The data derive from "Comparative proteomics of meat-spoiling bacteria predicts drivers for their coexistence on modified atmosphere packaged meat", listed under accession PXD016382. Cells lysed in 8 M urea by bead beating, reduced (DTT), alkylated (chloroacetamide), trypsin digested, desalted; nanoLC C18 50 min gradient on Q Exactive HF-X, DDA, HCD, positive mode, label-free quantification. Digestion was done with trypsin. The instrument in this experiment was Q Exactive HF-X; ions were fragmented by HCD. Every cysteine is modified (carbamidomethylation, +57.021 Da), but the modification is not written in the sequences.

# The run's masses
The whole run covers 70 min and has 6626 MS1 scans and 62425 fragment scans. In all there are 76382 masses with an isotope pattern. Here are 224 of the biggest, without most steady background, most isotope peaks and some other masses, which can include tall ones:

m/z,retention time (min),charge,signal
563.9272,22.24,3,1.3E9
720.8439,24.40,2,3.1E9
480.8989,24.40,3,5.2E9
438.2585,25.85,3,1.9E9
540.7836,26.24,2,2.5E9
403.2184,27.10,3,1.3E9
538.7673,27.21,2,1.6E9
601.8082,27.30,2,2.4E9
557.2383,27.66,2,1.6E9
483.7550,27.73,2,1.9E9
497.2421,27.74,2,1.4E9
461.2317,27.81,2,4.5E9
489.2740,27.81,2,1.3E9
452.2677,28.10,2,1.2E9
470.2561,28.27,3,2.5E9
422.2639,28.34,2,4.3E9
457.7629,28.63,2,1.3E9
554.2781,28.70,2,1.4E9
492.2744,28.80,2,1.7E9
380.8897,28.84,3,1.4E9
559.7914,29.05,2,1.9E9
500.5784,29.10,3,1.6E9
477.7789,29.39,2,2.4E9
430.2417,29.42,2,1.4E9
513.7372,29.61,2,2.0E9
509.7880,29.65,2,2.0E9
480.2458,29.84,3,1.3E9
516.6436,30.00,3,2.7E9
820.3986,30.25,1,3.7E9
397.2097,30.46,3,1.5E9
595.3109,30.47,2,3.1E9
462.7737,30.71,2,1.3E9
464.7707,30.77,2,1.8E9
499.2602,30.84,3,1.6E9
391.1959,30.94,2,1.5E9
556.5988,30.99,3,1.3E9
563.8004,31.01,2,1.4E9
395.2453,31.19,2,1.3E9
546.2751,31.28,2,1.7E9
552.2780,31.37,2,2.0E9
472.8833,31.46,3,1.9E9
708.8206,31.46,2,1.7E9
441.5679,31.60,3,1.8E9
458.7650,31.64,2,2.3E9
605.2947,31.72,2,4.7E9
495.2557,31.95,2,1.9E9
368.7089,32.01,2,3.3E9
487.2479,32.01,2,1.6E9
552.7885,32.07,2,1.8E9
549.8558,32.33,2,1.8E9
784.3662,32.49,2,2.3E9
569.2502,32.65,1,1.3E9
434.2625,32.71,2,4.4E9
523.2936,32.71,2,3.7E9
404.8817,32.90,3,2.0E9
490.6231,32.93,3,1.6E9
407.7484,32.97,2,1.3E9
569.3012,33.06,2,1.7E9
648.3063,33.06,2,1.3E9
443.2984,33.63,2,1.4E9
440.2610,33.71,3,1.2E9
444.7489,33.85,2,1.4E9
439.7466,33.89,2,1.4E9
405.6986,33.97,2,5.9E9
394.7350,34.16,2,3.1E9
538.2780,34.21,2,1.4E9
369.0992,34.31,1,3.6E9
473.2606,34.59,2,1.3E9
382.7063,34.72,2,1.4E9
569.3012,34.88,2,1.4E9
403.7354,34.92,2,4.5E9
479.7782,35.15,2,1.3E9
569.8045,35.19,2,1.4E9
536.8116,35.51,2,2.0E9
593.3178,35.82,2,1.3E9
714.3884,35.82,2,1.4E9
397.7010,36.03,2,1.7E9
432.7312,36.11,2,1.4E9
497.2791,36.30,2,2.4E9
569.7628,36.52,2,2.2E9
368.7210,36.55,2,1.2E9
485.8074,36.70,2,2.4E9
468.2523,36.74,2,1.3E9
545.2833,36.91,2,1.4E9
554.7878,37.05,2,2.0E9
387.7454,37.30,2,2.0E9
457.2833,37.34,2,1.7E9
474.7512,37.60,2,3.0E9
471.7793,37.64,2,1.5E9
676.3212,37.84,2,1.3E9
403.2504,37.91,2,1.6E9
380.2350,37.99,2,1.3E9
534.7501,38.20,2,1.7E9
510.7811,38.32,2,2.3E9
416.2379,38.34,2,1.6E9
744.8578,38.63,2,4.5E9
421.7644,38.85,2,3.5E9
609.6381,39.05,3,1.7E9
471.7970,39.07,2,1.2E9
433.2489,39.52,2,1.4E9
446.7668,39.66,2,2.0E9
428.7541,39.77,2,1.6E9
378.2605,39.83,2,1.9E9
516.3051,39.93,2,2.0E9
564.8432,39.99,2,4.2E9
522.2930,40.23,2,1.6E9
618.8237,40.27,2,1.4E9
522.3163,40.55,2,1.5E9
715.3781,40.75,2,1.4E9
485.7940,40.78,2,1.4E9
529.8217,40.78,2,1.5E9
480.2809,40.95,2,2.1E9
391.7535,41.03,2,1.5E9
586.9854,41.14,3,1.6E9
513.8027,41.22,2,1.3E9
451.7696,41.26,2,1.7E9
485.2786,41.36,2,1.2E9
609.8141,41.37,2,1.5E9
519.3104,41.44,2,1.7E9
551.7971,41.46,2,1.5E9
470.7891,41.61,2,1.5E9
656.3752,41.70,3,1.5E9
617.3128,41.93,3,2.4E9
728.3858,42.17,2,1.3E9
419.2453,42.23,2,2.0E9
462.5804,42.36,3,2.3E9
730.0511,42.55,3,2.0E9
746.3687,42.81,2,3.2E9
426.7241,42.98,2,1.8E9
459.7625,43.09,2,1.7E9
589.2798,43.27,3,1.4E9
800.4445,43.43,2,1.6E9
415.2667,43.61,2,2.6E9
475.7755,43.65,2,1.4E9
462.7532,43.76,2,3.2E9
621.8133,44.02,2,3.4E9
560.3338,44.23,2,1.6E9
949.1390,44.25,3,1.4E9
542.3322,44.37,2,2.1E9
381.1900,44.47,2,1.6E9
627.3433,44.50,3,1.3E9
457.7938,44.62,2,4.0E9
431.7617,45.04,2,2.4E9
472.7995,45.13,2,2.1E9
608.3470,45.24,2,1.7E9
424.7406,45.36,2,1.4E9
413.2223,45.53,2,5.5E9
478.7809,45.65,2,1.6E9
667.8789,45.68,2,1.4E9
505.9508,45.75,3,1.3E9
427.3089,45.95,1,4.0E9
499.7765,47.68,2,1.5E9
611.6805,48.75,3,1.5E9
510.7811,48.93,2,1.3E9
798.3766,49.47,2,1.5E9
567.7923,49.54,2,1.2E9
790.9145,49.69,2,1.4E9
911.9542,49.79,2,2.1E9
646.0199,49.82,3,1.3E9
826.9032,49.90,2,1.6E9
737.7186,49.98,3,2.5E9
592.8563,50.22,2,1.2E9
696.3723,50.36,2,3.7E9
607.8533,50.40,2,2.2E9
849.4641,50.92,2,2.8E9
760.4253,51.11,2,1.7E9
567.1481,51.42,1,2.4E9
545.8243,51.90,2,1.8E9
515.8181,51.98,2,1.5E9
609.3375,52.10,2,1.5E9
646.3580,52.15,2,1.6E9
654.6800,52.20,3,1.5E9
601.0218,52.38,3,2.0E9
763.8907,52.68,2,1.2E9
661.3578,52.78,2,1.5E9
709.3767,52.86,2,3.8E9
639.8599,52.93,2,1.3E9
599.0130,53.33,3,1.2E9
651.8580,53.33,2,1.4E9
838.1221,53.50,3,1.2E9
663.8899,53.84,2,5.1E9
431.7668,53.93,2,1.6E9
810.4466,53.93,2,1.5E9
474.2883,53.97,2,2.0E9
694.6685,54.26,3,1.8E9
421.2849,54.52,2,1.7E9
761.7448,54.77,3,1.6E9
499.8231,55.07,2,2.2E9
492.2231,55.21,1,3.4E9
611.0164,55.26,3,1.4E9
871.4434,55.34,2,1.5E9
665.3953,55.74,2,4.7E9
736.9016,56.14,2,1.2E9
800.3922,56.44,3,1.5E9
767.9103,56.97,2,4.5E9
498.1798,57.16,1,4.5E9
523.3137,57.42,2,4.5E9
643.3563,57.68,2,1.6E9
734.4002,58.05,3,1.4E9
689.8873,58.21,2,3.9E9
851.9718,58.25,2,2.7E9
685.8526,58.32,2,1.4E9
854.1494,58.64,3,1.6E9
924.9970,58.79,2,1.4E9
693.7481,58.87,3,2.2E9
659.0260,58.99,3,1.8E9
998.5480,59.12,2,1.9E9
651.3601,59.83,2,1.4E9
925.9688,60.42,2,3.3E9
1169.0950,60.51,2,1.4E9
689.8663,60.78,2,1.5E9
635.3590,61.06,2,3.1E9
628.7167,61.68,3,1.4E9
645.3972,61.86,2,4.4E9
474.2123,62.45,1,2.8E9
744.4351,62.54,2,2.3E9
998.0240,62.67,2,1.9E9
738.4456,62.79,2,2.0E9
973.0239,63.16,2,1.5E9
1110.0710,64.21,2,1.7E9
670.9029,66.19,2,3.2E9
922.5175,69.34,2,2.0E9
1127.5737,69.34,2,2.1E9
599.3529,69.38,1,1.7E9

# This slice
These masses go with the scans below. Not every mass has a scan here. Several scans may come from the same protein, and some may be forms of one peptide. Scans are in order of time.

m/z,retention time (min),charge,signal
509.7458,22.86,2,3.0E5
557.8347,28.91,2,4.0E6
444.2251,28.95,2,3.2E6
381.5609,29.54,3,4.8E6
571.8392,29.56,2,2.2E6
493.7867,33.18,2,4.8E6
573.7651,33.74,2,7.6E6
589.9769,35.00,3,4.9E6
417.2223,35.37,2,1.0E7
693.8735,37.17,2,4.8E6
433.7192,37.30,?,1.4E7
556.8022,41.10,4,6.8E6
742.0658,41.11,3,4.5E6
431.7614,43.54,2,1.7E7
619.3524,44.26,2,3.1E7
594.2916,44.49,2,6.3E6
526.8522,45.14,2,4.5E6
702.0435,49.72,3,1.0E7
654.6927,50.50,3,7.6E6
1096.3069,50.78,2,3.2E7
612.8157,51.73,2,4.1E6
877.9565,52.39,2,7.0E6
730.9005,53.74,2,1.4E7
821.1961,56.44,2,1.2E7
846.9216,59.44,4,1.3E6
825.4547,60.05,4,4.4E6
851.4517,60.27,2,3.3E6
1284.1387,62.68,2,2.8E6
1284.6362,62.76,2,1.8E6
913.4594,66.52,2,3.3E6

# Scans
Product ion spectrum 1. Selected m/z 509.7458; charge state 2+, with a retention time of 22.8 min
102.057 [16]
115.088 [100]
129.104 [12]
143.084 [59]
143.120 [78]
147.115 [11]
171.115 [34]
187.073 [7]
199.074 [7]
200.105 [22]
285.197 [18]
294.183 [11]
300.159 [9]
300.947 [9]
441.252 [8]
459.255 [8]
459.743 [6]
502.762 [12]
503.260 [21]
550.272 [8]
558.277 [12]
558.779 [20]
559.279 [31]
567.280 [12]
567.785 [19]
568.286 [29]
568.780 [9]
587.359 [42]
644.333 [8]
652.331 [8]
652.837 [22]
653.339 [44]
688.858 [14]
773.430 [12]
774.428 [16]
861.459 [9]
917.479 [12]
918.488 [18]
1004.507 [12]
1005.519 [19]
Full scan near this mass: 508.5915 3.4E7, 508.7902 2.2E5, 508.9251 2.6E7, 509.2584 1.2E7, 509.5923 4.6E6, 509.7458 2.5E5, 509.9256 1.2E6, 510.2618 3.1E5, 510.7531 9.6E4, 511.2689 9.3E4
Interpreted peaks: none made
Proposed sequence: PEDHEHVR
Chance of being right: 50%
Close rivals: something unlisted (50%)
Source protein: Metal ABC transporter ATP-binding protein (RAK27_03920, A0AAW9K237), if the peptide is right

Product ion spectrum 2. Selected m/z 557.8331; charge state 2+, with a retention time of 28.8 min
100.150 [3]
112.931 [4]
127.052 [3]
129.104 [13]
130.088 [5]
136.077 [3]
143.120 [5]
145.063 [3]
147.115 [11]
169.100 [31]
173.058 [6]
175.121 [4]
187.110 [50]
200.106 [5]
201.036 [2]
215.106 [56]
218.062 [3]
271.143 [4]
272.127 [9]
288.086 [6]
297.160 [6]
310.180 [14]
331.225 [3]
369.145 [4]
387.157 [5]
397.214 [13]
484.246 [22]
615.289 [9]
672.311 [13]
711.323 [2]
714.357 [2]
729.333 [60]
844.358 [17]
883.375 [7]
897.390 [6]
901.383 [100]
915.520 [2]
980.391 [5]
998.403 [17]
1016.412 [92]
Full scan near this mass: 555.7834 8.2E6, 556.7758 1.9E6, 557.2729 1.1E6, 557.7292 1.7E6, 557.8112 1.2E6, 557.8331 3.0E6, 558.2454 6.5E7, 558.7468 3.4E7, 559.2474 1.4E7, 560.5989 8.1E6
Interpreted peaks:
y1-NH3	130.09
y1	147.12
y8	915.52
Proposed sequence: KAIQEVEVAK
Chance of being right: 60%
Close rivals: something unlisted (40%)
Source protein: CCA-adding enzyme (cca, A0AAW9JY30), if the peptide is right

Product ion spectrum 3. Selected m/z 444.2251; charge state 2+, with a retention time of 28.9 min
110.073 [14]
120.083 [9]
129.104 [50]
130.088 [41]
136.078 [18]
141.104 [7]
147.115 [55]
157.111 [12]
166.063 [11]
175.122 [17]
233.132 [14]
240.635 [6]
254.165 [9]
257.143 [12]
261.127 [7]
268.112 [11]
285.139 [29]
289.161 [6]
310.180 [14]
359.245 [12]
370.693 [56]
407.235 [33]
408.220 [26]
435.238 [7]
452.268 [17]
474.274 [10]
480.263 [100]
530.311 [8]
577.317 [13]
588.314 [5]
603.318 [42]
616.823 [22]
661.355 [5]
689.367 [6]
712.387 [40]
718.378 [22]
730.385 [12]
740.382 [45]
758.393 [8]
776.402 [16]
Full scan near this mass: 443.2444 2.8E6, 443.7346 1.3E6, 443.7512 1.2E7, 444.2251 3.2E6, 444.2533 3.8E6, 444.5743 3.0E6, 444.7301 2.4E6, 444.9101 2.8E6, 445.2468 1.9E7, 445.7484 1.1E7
Interpreted peaks:
imm(H)	110.07
imm(F)	120.08
y1-H2O	157.11
y1	175.12
a2	257.14
b2	285.14
y3	359.25
y6 2+	370.69
y4	474.27
y5	603.32
y6	740.38
Proposed sequence: FHEDALR
Chance of being right: 90%
Close rivals: none
Source protein: CCA-adding enzyme (cca, A0AAW9JY30)

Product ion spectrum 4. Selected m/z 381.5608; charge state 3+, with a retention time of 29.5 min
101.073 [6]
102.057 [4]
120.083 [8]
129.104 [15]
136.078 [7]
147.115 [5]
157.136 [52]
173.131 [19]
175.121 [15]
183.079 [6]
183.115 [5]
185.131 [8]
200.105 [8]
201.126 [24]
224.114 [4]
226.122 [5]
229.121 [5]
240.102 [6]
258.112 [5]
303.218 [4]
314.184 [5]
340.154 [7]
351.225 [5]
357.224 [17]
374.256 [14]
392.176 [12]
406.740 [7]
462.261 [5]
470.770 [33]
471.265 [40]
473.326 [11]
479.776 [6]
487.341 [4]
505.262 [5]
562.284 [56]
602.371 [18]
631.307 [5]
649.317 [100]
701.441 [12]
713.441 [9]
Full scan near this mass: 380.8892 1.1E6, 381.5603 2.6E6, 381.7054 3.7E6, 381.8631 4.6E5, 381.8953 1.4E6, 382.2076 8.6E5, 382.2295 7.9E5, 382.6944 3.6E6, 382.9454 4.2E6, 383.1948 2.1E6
Interpreted peaks:
imm(Q)	101.07
imm(E)	102.06
a2	157.14
y1	175.12
b2	185.13
EV internal	229.12
QE-H2O internal	240.10
QE internal	258.11
y2	303.22
y6 2+	351.23
y3	374.26
y7-H2O 2+	406.74
y8-H2O 2+	470.77
y8-NH3 2+	471.27
y4	473.33
y8 2+	479.78
y5	602.37
y6	701.44
Proposed sequence: AIQEVEVAKR
Chance of being right: 99%
Close rivals: none
Source protein: CCA-adding enzyme (cca, A0AAW9JY30)
Likely interfering peptide: ISGLCGR, charge 2, m/z 381.70; its peaks: b2 201.13, y3 392.18, y4 505.26, y5 562.28, y6 649.32

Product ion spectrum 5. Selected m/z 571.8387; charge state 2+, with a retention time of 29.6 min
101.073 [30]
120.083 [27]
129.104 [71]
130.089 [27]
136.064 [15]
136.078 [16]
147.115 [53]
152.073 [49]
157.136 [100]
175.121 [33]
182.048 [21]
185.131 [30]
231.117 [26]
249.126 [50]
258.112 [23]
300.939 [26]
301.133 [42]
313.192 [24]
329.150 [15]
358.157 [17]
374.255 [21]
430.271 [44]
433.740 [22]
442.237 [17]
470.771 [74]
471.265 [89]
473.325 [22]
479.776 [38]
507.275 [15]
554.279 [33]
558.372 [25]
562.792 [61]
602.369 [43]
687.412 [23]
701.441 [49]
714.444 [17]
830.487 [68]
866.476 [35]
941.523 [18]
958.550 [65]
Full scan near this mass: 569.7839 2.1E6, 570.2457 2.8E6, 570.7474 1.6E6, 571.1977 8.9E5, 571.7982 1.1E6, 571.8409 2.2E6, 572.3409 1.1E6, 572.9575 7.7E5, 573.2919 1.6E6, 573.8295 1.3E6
The same neutral mass as scan 4, at another charge and at about the same time. The peaks in common include that scan's b2, y1, y3, y4, y5, y6 and y8 2+.
Interpreted peaks:
imm(Q)	101.07
a2	157.14
y1	175.12
b2	185.13
QE internal	258.11
b3	313.19
y3	374.26
b4	442.24
y8-H2O 2+	470.77
y8-NH3 2+	471.27
y4	473.33
y8 2+	479.78
y5	602.37
y6	701.44
y7	830.49
y8-NH3	941.52
y8	958.55
Proposed sequence: AIQEVEVAKR
Chance of being right: 99%
Close rivals: none
Source protein: CCA-adding enzyme (cca, A0AAW9JY30)

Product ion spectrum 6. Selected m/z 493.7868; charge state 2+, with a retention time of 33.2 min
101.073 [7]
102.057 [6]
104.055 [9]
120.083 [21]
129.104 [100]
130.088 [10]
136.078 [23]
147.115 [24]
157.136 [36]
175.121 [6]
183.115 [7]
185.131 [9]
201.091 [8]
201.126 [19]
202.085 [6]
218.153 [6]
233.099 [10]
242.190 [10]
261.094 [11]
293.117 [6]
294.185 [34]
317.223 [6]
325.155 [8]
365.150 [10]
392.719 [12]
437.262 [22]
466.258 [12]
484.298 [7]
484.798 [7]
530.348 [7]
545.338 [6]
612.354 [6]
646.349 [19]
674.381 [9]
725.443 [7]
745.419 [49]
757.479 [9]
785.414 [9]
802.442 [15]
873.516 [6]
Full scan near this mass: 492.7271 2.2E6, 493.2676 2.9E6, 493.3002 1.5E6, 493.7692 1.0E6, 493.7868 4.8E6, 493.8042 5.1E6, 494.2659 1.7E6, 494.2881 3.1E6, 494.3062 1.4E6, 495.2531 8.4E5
Against scan 4, this peptide measures about 156.10 Da lighter. Recurring here: that scan's b2. Moved by the same mass: scan 4's y2 to 147.12 (y1 here), y3 to 218.15 (y2 here), y4 to 317.22 (y3 here), y6 to 545.34 (y5 here).
Interpreted peaks:
imm(Q)	101.07
imm(E)	102.06
y1-H2O	129.10
y1-NH3	130.09
y1	147.12
a2	157.14
b2	185.13
y2-NH3	201.13
y2	218.15
y3	317.22
y7-H2O 2+	392.72
y5	545.34
y6	674.38
y7-NH3	785.41
y7	802.44
Proposed sequence: AIQEVEVAK
Chance of being right: 99%
Close rivals: none
Source protein: CCA-adding enzyme (cca, A0AAW9JY30)

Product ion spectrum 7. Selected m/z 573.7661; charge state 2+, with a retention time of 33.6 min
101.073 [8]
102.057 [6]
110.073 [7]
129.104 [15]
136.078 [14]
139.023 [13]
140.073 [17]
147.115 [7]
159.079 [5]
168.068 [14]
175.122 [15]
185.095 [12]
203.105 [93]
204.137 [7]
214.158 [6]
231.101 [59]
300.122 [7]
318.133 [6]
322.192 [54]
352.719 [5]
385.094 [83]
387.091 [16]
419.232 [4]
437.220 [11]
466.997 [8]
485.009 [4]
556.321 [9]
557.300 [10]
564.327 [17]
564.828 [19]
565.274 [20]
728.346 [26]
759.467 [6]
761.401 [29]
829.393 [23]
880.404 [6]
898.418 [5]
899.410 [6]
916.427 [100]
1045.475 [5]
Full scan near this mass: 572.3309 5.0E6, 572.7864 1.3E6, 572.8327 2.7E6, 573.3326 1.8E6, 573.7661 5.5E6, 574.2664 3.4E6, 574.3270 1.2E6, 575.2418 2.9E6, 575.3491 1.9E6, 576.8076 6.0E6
Interpreted peaks:
imm(Q)	101.07
imm(E)	102.06
imm(Y)	136.08
y1	175.12
a2	203.11
b2	231.10
b3-H2O	300.12
b3	318.13
y2	322.19
y3	437.22
y4	565.27
y5	728.35
y6	829.39
y7-H2O	898.42
y7	916.43
y8	1045.48
Proposed sequence: TESTYQDFR
Chance of being right: 99%
Close rivals: none
Source protein: CCA-adding enzyme (cca, A0AAW9JY30)

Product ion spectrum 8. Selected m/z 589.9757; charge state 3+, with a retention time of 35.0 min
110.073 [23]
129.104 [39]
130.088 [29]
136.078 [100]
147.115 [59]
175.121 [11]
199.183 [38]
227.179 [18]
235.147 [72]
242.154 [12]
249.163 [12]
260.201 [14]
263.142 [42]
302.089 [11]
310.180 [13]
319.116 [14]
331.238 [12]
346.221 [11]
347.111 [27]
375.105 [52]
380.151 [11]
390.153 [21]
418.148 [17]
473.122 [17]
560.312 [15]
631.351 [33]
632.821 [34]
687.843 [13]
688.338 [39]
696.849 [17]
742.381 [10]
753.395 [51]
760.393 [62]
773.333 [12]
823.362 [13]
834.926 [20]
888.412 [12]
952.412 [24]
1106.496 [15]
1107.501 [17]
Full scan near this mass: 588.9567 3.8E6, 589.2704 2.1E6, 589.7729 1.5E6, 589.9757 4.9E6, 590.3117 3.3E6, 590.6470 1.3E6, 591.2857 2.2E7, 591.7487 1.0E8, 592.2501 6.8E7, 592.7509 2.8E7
Interpreted peaks:
imm(H)	110.07
y1-H2O	129.10
y1-NH3	130.09
imm(Y)	136.08
y1	147.12
a2	235.15
LQ internal	242.15
b2	263.14
y11 2+	632.82
y12-H2O 2+	687.84
y12-NH3 2+	688.34
y12 2+	696.85
y13 2+	753.40
y14 2+	834.93
Proposed sequence: VYLQGLSDKHSTYEK
Chance of being right: 90%
Close rivals: none
Source protein: L,D-transpeptidase family protein (RAK27_03105, A0AAW9JY63)

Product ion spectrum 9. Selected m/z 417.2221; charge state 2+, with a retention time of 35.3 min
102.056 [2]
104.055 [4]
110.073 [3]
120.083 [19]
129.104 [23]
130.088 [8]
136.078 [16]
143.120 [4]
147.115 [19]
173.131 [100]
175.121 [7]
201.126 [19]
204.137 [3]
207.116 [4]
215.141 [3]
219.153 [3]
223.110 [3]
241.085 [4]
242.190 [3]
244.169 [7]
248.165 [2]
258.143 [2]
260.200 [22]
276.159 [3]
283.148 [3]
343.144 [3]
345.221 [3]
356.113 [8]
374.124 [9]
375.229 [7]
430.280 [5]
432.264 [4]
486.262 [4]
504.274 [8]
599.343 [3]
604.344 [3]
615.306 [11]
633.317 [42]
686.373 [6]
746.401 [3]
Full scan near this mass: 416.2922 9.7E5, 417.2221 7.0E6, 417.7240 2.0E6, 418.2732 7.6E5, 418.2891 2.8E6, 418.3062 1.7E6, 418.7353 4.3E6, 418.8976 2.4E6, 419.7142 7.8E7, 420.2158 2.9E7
Interpreted peaks:
imm(E)	102.06
y1-H2O	129.10
y1-NH3	130.09
y1	147.12
a2	173.13
b2	201.13
y2-H2O	242.19
y2	260.20
EED-H2O internal	356.11
EED internal	374.12
y3	375.23
y4-H2O	486.26
y4	504.27
y5-H2O	615.31
y5	633.32
y6	746.40
Proposed sequence: SLEEDLK
Chance of being right: 99%
Close rivals: none
Source protein: CCA-adding enzyme (cca, A0AAW9JY30)

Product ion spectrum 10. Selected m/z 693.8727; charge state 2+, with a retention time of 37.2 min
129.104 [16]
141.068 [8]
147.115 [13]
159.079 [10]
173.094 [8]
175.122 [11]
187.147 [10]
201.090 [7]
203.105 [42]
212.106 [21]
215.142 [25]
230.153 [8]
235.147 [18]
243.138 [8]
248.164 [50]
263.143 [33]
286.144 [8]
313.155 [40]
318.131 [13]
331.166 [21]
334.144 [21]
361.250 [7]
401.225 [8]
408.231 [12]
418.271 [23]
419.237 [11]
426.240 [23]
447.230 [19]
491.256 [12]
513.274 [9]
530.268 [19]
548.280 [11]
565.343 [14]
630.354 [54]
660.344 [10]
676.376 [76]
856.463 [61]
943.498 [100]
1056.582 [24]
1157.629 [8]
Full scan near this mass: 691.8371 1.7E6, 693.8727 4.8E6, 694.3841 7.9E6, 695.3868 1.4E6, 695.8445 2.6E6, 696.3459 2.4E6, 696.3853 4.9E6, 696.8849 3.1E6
Interpreted peaks:
y1-H2O	129.10
b2-H2O	141.07
y1	147.12
b2	159.08
b3-H2O	212.11
b4-H2O	313.16
b4	331.17
b5-H2O	426.24
y4	447.23
b6-H2O	513.27
y6	660.34
y8	856.46
y9	943.50
y10	1056.58
y11	1157.63
Proposed sequence: GTATISPVNVNGEK
Chance of being right: 90%
Close rivals: none
Source protein: Metal ABC transporter ATP-binding protein (RAK27_03920, A0AAW9K237)

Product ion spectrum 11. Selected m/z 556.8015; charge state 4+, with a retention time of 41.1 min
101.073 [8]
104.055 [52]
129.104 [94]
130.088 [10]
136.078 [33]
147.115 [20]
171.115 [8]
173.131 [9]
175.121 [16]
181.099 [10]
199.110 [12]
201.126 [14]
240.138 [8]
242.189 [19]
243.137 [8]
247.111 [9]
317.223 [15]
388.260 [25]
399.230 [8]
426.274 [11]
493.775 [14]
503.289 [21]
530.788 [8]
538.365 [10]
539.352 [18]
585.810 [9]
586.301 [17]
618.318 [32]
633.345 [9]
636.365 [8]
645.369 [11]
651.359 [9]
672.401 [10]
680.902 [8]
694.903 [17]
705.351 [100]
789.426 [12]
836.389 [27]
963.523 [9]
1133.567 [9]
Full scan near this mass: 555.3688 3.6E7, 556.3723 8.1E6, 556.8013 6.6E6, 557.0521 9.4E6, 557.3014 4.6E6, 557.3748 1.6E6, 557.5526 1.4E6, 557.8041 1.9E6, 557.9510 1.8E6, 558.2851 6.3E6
Interpreted peaks:
imm(Q)	101.07
imm(M)	104.06
y1-H2O	129.10
y1-NH3	130.09
imm(Y)	136.08
y1	147.12
GL internal	171.12
TV-CO internal	173.13
PT-H2O internal	181.10
PT internal	199.11
TV internal	201.13
b2	242.19
LE internal	243.14
y3	317.22
y4	388.26
KPTV internal	426.27
y5	503.29
y6	618.32
b11-H2O 2+	636.37
b11 2+	645.37
b6	672.40
b12 2+	694.90
y7	705.35
y8	836.39
b8	963.52
y11	1133.57
Proposed sequence: IKLETSYQKPTVMSDDAGLK
Chance of being right: 99%
Close rivals: none
Source protein: L,D-transpeptidase family protein (RAK27_03105, A0AAW9JY63)

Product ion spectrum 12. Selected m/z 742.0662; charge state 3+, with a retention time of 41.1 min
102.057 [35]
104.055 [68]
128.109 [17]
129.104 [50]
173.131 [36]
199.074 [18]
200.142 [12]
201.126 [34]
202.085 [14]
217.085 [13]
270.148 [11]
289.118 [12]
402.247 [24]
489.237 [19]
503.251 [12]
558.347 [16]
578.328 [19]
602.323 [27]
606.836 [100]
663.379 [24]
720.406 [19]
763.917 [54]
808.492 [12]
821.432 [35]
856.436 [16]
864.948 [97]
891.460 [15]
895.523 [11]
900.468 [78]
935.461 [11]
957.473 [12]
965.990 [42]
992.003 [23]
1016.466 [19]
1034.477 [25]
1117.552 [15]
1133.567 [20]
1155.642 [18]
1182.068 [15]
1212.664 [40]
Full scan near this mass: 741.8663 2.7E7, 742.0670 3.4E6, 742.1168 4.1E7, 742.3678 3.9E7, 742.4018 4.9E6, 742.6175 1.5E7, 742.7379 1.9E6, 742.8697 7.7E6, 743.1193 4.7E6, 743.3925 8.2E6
Interpreted peaks:
imm(M)	104.06
y9	935.46
y18 2+	992.00
y11	1133.57
Proposed sequence: IKLETSYQKPTVMSDDAGLK
Chance of being right: 60%
Close rivals: something unlisted (40%)
Source protein: L,D-transpeptidase family protein (RAK27_03105, A0AAW9JY63), if the peptide is right

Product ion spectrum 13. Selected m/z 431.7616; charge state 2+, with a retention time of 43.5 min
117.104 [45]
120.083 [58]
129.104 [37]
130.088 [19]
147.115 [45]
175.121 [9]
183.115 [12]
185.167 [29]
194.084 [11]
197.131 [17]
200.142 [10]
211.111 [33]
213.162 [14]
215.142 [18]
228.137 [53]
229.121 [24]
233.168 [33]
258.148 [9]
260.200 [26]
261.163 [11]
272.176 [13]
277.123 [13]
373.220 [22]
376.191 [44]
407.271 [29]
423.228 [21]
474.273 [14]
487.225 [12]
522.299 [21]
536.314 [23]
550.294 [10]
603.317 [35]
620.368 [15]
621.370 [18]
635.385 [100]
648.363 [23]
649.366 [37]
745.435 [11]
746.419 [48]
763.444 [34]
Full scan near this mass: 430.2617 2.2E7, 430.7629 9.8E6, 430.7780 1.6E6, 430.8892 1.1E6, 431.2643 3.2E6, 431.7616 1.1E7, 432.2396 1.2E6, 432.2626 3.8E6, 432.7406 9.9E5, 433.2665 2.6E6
Interpreted peaks:
imm(F)	120.08
y1-H2O	129.10
y1-NH3	130.09
y1	147.12
a2	200.14
b2-NH3	211.11
b2	228.14
VE internal	229.12
FI-CO internal	233.17
y2	260.20
FI internal	261.16
EF internal	277.12
y6-H2O 2+	373.22
VEF internal	376.19
y3	407.27
y4	536.31
b5	603.32
y5	635.39
y6-H2O	745.44
y6-NH3	746.42
y6	763.44
Proposed sequence: VQVEFIK
Chance of being right: 99%
Close rivals: none
Source protein: CCA-adding enzyme (cca, A0AAW9JY30)

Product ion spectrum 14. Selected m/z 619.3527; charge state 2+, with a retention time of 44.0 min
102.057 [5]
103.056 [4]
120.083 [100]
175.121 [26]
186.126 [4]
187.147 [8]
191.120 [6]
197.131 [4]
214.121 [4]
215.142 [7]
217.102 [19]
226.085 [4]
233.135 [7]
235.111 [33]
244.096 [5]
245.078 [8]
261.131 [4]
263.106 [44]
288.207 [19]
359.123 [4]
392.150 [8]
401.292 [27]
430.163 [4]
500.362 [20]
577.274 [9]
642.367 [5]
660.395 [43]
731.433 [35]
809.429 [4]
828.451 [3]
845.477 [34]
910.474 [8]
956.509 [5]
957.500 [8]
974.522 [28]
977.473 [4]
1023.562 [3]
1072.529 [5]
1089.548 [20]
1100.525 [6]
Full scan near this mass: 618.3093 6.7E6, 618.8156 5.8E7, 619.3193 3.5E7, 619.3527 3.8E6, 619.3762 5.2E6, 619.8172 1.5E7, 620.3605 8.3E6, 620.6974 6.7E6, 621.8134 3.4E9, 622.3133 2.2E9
Interpreted peaks:
a2	187.15
b2-H2O	197.13
b2	215.14
y7	809.43
y8	910.47
y9	1023.56
Proposed sequence: LTITYNISGQK
Chance of being right: 90%
Close rivals: none
Source protein: L,D-transpeptidase family protein (RAK27_03105, A0AAW9JY63)

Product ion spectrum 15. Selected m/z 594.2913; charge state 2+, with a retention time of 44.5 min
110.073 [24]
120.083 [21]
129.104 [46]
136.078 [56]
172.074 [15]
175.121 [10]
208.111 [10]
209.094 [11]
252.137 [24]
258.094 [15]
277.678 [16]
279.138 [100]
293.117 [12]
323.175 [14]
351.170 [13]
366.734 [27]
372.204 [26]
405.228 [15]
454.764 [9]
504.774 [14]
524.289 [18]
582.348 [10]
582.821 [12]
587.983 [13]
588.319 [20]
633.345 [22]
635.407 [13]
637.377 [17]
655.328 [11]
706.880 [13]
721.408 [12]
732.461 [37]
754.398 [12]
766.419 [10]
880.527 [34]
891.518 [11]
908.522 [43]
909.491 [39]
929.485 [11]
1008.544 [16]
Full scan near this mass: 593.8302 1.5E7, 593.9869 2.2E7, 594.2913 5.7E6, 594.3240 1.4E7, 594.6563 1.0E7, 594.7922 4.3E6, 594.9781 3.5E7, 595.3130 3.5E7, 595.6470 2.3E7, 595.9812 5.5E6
Interpreted peaks:
imm(F)	120.08
imm(Y)	136.08
y1	175.12
y3-H2O	405.23
y4	524.29
y5	637.38
y6	766.42
y7	929.49
Proposed sequence: EEYEITTFR
Chance of being right: 99%
Close rivals: none
Source protein: CCA-adding enzyme (cca, A0AAW9JY30)

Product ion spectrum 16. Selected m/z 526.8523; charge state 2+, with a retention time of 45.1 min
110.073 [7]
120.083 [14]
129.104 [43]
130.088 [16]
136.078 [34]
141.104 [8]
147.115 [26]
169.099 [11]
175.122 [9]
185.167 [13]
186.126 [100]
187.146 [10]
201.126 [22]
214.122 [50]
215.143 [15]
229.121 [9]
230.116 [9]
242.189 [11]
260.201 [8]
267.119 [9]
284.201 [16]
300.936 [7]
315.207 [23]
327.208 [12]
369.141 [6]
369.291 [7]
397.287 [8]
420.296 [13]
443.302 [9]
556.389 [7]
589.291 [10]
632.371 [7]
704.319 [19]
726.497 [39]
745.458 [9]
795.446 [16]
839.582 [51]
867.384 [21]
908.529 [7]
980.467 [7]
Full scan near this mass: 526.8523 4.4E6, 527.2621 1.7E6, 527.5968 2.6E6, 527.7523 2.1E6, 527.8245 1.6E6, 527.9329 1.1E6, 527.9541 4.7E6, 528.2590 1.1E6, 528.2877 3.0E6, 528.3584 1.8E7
Interpreted peaks:
y1-H2O	129.10
y1-NH3	130.09
PA-CO internal	141.10
y1	147.12
PA internal	169.10
a2	186.13
y2-NH3	201.13
b2	214.12
LK internal	242.19
LGL internal	284.20
y3	315.21
b3	327.21
LGLL internal	397.29
y8 2+	420.30
y4	443.30
y5	556.39
y7	726.50
y8	839.58
Proposed sequence: NVLGLLKPAK
Chance of being right: 99%
Close rivals: none
Source protein: Metal ABC transporter ATP-binding protein (RAK27_03920, A0AAW9K237)

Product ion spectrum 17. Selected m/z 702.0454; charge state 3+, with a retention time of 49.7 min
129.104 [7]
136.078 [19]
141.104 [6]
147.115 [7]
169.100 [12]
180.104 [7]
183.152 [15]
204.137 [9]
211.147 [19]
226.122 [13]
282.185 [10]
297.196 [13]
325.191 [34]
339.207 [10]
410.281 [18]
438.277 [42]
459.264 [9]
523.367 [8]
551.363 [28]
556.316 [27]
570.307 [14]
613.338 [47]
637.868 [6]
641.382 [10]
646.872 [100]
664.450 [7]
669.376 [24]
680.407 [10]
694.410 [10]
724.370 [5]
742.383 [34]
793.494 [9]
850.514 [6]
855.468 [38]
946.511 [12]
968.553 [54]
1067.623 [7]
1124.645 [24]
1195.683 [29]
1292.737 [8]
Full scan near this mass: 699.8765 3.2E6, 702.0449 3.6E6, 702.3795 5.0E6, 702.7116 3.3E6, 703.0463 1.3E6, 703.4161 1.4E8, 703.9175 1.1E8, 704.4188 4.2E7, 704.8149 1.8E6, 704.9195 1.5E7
Interpreted peaks:
imm(Y)	136.08
y1	147.12
b5	570.31
b6	669.38
y8	946.51
Proposed sequence: RGEVQVPAGTYGWTLQVDK
Chance of being right: 60%
Close rivals: something unlisted (40%)
Source protein: L,D-transpeptidase family protein (RAK27_03105, A0AAW9JY63), if the peptide is right

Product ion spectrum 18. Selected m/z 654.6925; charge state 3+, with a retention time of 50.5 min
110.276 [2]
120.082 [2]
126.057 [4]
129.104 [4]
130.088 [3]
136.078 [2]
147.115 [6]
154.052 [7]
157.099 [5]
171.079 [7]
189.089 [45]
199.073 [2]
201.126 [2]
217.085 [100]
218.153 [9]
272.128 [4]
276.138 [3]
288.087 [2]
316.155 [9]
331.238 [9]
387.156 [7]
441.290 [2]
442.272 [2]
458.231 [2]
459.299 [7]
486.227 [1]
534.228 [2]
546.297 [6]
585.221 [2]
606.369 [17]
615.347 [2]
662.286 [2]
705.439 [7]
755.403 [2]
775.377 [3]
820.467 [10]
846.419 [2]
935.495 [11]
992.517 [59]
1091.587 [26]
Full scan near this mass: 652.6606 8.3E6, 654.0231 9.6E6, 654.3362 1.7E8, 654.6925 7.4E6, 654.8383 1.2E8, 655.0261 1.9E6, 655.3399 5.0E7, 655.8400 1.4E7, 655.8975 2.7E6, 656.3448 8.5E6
Interpreted peaks:
imm(F)	120.08
y1-H2O	129.10
y1-NH3	130.09
y1	147.12
y5	615.35
b7	755.40
Proposed sequence: KPISDVDIATSAFPEEIK at M+2
Chance of being right: 30%
Close rivals: TGDTRIRAGGNGGTLVSEAK at M+2 (5%); something unlisted (65%)
More than one peptide fits the precursor and some of the fragments.
Source protein: CCA-adding enzyme (cca, A0AAW9JY30), if the peptide is right

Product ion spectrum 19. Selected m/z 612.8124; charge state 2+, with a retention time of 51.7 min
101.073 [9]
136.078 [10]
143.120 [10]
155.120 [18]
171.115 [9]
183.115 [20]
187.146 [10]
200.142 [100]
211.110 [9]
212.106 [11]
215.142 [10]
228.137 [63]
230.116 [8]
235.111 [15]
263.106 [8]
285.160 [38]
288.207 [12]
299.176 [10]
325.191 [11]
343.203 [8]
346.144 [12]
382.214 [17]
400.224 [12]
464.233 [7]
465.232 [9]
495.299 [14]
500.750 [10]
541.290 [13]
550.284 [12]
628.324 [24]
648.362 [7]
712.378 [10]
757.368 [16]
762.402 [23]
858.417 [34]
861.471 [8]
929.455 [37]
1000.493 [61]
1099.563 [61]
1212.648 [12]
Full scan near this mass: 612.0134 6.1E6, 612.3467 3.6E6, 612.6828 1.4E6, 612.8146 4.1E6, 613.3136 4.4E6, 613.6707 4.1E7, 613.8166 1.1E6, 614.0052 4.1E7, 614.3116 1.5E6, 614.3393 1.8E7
Interpreted peaks:
a2	235.11
b2	263.11
b3-H2O	346.14
y4	464.23
y6	648.36
y7	762.40
y8	861.47
Proposed sequence: DFTVNALAMSR
Chance of being right: 90%
Close rivals: none
Source protein: CCA-adding enzyme (cca, A0AAW9JY30)
Likely interfering peptide: NLGIQTIVAATESGHTAR, charge 3, m/z 613.67; its peaks: b2 228.14, b3 285.16, y5 541.29, y6 628.32, y7 757.37, y8 858.42, y9 929.46, y10 1000.49, y11 1099.56, y12 1212.65

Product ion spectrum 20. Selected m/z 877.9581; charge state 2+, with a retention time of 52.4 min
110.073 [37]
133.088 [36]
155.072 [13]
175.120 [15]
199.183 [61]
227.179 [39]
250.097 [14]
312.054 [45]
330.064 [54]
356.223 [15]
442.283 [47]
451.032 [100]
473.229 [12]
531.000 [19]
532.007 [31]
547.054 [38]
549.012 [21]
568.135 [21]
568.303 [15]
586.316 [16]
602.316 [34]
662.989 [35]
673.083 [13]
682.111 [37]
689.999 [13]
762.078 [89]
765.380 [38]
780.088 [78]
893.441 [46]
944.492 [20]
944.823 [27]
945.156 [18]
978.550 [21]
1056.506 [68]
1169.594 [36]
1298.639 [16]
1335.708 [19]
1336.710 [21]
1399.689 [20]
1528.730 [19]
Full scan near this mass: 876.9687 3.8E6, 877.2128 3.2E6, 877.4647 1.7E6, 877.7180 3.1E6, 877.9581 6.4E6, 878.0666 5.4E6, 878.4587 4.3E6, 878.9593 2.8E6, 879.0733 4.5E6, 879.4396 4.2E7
Interpreted peaks:
y1	175.12
a2	199.18
b2	227.18
b3	356.22
y4	442.28
IETE internal	473.23
b5-H2O	568.30
b5	586.32
y5	602.32
y6	765.38
y7	893.44
y8	1056.51
y9	1169.59
y10	1298.64
y11	1399.69
y12	1528.73
Proposed sequence: LIETELYQYCPGLR
Chance of being right: 99%
Close rivals: none
Source protein: CCA-adding enzyme (cca, A0AAW9JY30)

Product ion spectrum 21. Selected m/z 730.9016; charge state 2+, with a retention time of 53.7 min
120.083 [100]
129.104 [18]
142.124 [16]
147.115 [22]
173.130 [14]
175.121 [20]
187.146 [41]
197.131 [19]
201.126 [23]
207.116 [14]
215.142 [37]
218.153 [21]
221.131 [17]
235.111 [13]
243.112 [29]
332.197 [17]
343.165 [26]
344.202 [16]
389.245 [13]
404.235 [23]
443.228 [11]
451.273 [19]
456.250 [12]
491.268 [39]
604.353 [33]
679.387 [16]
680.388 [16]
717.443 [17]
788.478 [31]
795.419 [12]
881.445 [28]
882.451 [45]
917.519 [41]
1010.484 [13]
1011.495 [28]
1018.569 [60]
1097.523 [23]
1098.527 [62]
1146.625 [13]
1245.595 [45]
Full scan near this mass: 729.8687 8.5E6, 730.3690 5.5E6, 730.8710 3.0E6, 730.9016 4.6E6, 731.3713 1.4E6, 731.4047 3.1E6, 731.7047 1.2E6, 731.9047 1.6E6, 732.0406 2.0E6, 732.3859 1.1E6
Interpreted peaks:
y1-H2O	129.10
y1	147.12
a2	173.13
b2	201.13
y2	218.15
y3	404.24
b4	443.23
y4	491.27
y5	604.35
y6	717.44
y7	788.48
y8	917.52
y9	1018.57
y10	1146.63
Proposed sequence: LSNQTEAILSWAK
Chance of being right: 99%
Close rivals: none
Source protein: CCA-adding enzyme (cca, A0AAW9JY30)
Likely interfering peptide: LTFSESDIDYLR, charge 2, m/z 729.87; its peaks: y1 175.12, b2 215.14, y3 451.27, y5 679.39, y7 881.45, y9 1097.52

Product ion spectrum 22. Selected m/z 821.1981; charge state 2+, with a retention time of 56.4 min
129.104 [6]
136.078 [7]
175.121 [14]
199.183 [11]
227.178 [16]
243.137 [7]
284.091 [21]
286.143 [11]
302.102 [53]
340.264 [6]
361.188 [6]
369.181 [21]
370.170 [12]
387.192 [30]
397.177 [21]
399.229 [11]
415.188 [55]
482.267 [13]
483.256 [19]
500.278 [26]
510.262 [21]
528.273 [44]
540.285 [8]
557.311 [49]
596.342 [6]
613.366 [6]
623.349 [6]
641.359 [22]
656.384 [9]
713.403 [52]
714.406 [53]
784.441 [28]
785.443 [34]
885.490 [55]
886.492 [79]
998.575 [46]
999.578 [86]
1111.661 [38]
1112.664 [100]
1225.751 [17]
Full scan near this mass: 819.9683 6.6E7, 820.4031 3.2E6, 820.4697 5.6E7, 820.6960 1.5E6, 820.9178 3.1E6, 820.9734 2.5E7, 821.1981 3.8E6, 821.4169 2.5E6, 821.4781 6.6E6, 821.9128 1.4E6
Interpreted peaks: none made
Proposed sequence: unknown

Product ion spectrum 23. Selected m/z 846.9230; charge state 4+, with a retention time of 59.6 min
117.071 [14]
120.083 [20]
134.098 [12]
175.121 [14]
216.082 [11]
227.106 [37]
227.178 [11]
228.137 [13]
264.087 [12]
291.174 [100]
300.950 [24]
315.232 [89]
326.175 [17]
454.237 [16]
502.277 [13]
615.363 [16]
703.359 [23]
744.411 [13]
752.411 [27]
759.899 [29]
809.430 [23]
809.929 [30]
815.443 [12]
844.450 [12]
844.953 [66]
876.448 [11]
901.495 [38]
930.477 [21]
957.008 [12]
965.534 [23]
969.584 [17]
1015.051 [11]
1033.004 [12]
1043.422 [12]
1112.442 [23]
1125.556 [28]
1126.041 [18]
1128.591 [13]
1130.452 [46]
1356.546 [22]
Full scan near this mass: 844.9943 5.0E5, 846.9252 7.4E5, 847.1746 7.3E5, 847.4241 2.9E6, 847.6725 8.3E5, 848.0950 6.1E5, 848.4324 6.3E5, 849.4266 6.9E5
Interpreted peaks: none made
Proposed sequence: no confident match

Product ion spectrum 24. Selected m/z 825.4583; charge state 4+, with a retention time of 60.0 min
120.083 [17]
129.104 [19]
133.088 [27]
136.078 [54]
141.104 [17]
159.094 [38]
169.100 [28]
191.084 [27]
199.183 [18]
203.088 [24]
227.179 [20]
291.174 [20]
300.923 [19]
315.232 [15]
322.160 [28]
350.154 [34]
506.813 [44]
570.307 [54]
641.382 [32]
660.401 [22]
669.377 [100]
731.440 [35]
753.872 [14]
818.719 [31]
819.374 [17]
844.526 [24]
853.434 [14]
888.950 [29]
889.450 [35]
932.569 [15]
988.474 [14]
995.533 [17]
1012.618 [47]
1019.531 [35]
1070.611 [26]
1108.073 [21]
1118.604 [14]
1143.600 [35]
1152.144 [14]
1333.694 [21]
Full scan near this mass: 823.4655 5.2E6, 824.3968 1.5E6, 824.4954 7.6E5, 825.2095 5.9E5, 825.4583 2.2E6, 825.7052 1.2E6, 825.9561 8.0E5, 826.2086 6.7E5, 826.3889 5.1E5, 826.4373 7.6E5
Interpreted peaks:
y1-H2O	129.10
imm(Y)	136.08
PA-CO internal	141.10
imm(W)	159.09
PA internal	169.10
IL-CO internal	199.18
IL internal	227.18
y10 2+	506.81
b5	570.31
a6	641.38
y6	660.40
b6	669.38
y7	731.44
y8	844.53
b10	995.53
y10	1012.62
y20 2+	1070.61
b20 2+	1108.07
b21 2+	1143.60
Proposed sequence: RGEVQVPAGTYGWTLQVDKEAPALAADILTK at M+1
Chance of being right: 90%
Close rivals: none
Source protein: L,D-transpeptidase family protein (RAK27_03105, A0AAW9JY63)

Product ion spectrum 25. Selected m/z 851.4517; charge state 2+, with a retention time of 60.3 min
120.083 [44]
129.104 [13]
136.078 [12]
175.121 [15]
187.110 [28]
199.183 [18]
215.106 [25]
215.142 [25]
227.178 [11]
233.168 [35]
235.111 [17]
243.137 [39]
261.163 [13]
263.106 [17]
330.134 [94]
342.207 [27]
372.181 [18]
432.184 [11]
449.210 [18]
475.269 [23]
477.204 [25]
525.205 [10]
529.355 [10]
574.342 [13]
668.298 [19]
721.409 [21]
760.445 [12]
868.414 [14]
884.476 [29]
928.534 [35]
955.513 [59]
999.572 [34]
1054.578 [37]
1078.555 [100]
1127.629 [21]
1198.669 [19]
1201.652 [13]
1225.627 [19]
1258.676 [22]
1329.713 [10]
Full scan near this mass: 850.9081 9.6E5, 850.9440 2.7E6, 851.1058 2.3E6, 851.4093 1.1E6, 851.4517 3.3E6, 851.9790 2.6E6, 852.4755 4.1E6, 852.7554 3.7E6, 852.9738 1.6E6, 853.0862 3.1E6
Interpreted peaks:
imm(F)	120.08
imm(Y)	136.08
y1	175.12
a2	215.14
b2	243.14
EEA internal	330.13
b3	372.18
y5	475.27
y6	574.34
y7	721.41
y8	884.48
y9	955.51
y10	1054.58
y11	1201.65
y12	1258.68
y13	1329.71
Proposed sequence: IEEAGFVAYFVGGSVR at M+1
Chance of being right: 99%
Close rivals: none
Source protein: CCA-adding enzyme (cca, A0AAW9JY30)

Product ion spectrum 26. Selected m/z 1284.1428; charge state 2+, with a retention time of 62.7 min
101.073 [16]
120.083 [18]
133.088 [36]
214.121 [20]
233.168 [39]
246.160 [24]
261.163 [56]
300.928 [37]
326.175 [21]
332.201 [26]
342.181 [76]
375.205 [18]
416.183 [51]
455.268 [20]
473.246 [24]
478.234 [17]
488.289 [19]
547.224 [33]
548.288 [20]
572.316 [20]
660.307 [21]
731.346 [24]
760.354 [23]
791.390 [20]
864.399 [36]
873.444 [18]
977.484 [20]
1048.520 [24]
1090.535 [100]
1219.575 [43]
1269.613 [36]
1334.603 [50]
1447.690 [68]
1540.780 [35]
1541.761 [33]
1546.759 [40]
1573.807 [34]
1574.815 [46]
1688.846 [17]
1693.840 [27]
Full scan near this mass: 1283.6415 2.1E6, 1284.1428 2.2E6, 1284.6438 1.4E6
Interpreted peaks:
imm(F)	120.08
a2	233.17
y2	246.16
b2	261.16
PDL internal	326.18
b3	332.20
y3	375.21
PDLF internal	473.25
y4	488.29
PDLFV internal	572.32
b7	760.35
y7	791.39
b8	873.44
y10	1090.54
y11	1219.58
y12	1334.60
y13	1447.69
y14	1546.76
b14	1573.81
b14 13C	1574.82
y15	1693.84
Proposed sequence: IFATDPDLFVLDEPTTGMDIEAR at M+1
Chance of being right: 99%
Close rivals: none
Source protein: Metal ABC transporter ATP-binding protein (RAK27_03920, A0AAW9K237)

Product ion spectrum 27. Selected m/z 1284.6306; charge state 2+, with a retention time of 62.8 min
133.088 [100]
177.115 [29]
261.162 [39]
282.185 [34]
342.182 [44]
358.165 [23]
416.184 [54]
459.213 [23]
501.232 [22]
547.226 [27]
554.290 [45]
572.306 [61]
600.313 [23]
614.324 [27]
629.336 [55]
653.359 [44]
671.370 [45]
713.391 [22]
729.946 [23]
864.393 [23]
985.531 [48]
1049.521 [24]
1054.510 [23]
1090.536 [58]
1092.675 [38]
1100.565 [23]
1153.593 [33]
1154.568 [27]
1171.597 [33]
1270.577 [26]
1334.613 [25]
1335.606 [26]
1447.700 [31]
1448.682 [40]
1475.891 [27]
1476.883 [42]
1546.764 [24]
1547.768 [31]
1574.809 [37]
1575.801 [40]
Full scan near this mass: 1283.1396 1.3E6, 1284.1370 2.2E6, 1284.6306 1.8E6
Interpreted peaks:
b2	261.16
y10	1090.54
y12	1334.61
y12 13C	1335.61
y13	1447.70
y14	1546.76
y14 13C	1547.77
Proposed sequence: IFATDPDLFVLDEPTTGMDIEAR at M+2
Chance of being right: 60%
Close rivals: something unlisted (40%)
Source protein: Metal ABC transporter ATP-binding protein (RAK27_03920, A0AAW9K237), if the peptide is right

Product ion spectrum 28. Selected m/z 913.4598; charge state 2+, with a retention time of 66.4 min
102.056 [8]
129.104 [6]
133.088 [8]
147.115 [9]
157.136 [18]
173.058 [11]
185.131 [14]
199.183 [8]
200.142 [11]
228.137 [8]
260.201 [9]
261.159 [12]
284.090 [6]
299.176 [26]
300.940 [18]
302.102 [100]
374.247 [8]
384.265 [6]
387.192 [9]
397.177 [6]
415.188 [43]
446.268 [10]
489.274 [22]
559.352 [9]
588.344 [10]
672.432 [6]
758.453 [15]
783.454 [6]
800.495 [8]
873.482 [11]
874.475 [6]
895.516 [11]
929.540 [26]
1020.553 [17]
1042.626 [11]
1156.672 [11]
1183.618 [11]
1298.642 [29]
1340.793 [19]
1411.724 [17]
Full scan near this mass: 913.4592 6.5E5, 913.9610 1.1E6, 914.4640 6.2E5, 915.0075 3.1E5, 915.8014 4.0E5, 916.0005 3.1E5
Interpreted peaks:
imm(E)	102.06
y1-H2O	129.10
y1	147.12
b2	173.06
LN-CO internal	200.14
LN internal	228.14
y2	261.16
b3-H2O	284.09
b3	302.10
y3	374.25
a4	387.19
b4-H2O	397.18
b4	415.19
y4	489.27
y5	588.34
y7	758.45
y8	873.48
y9	1020.55
y10	1183.62
y11	1298.64
y12	1411.72
Proposed sequence: DGEIIDYFDGLVDLNK
Chance of being right: 99%
Close rivals: none
Source protein: CCA-adding enzyme (cca, A0AAW9JY30)

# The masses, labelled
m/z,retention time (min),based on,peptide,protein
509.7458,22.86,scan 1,PEDHEHVR (only a guess),"Metal ABC transporter ATP-binding protein (A0AAW9K237), if the peptide is right"
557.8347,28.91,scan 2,KAIQEVEVAK (uncertain),"cca, if the peptide is right"
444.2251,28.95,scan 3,FHEDALR,cca
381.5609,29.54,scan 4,AIQEVEVAKR,cca
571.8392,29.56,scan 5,AIQEVEVAKR,cca
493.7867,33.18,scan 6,AIQEVEVAK,cca
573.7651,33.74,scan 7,TESTYQDFR,cca
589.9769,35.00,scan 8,VYLQGLSDKHSTYEK,"L,D-transpeptidase family protein (A0AAW9JY63)"
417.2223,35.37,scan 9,SLEEDLK,cca
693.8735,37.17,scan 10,GTATISPVNVNGEK,Metal ABC transporter ATP-binding protein (A0AAW9K237)
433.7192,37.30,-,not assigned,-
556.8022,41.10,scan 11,IKLETSYQKPTVMSDDAGLK,"L,D-transpeptidase family protein (A0AAW9JY63)"
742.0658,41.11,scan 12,IKLETSYQKPTVMSDDAGLK (uncertain),"L,D-transpeptidase family protein (A0AAW9JY63), if the peptide is right"
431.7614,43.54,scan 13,VQVEFIK,cca
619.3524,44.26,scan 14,LTITYNISGQK,"L,D-transpeptidase family protein (A0AAW9JY63)"
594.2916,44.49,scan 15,EEYEITTFR,cca
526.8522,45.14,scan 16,NVLGLLKPAK,Metal ABC transporter ATP-binding protein (A0AAW9K237)
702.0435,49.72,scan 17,RGEVQVPAGTYGWTLQVDK (uncertain),"L,D-transpeptidase family protein (A0AAW9JY63), if the peptide is right"
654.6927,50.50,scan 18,KPISDVDIATSAFPEEIK at M+2 (only a guess),"cca, if the peptide is right"
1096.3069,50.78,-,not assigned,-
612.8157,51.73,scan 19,DFTVNALAMSR,cca
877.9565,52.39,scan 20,LIETELYQYCPGLR,cca
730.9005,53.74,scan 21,LSNQTEAILSWAK,cca
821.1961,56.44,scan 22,not assigned,-
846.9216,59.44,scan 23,not assigned,-
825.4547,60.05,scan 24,RGEVQVPAGTYGWTLQVDKEAPALAADILTK at M+1,"L,D-transpeptidase family protein (A0AAW9JY63)"
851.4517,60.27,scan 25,IEEAGFVAYFVGGSVR at M+1,cca
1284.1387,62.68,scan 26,IFATDPDLFVLDEPTTGMDIEAR at M+1,Metal ABC transporter ATP-binding protein (A0AAW9K237)
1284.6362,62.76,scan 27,IFATDPDLFVLDEPTTGMDIEAR at M+2 (uncertain),"Metal ABC transporter ATP-binding protein (A0AAW9K237), if the peptide is right"
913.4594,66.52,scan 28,DGEIIDYFDGLVDLNK,cca

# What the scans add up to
- Scans 3, 4, 5, 6, 7, 9, 13, 15, 19, 20, 21, 25 and 28: 12 peptides of CCA-adding enzyme (cca, A0AAW9JY30). These scans cover residues 17-32, 78-95, 105-111, 114-140, 153-159, 197-203, 217-230, 280-289 and 381-393 of its 397 residues. Scans 2 and 18 may belong here too.
- Scans 8, 11, 14 and 24: 4 peptides of L,D-transpeptidase family protein (RAK27_03105, A0AAW9JY63). These scans cover residues 188-207, 219-229, 258-272 and 281-311 of its 451 residues. Scans 12 and 17 may belong here too.
- Scans 10, 16 and 26: 3 peptides of Metal ABC transporter ATP-binding protein (RAK27_03920, A0AAW9K237). These scans cover residues 48-71 and 151-173 of its 235 residues. Scans 1 and 27 may belong here too.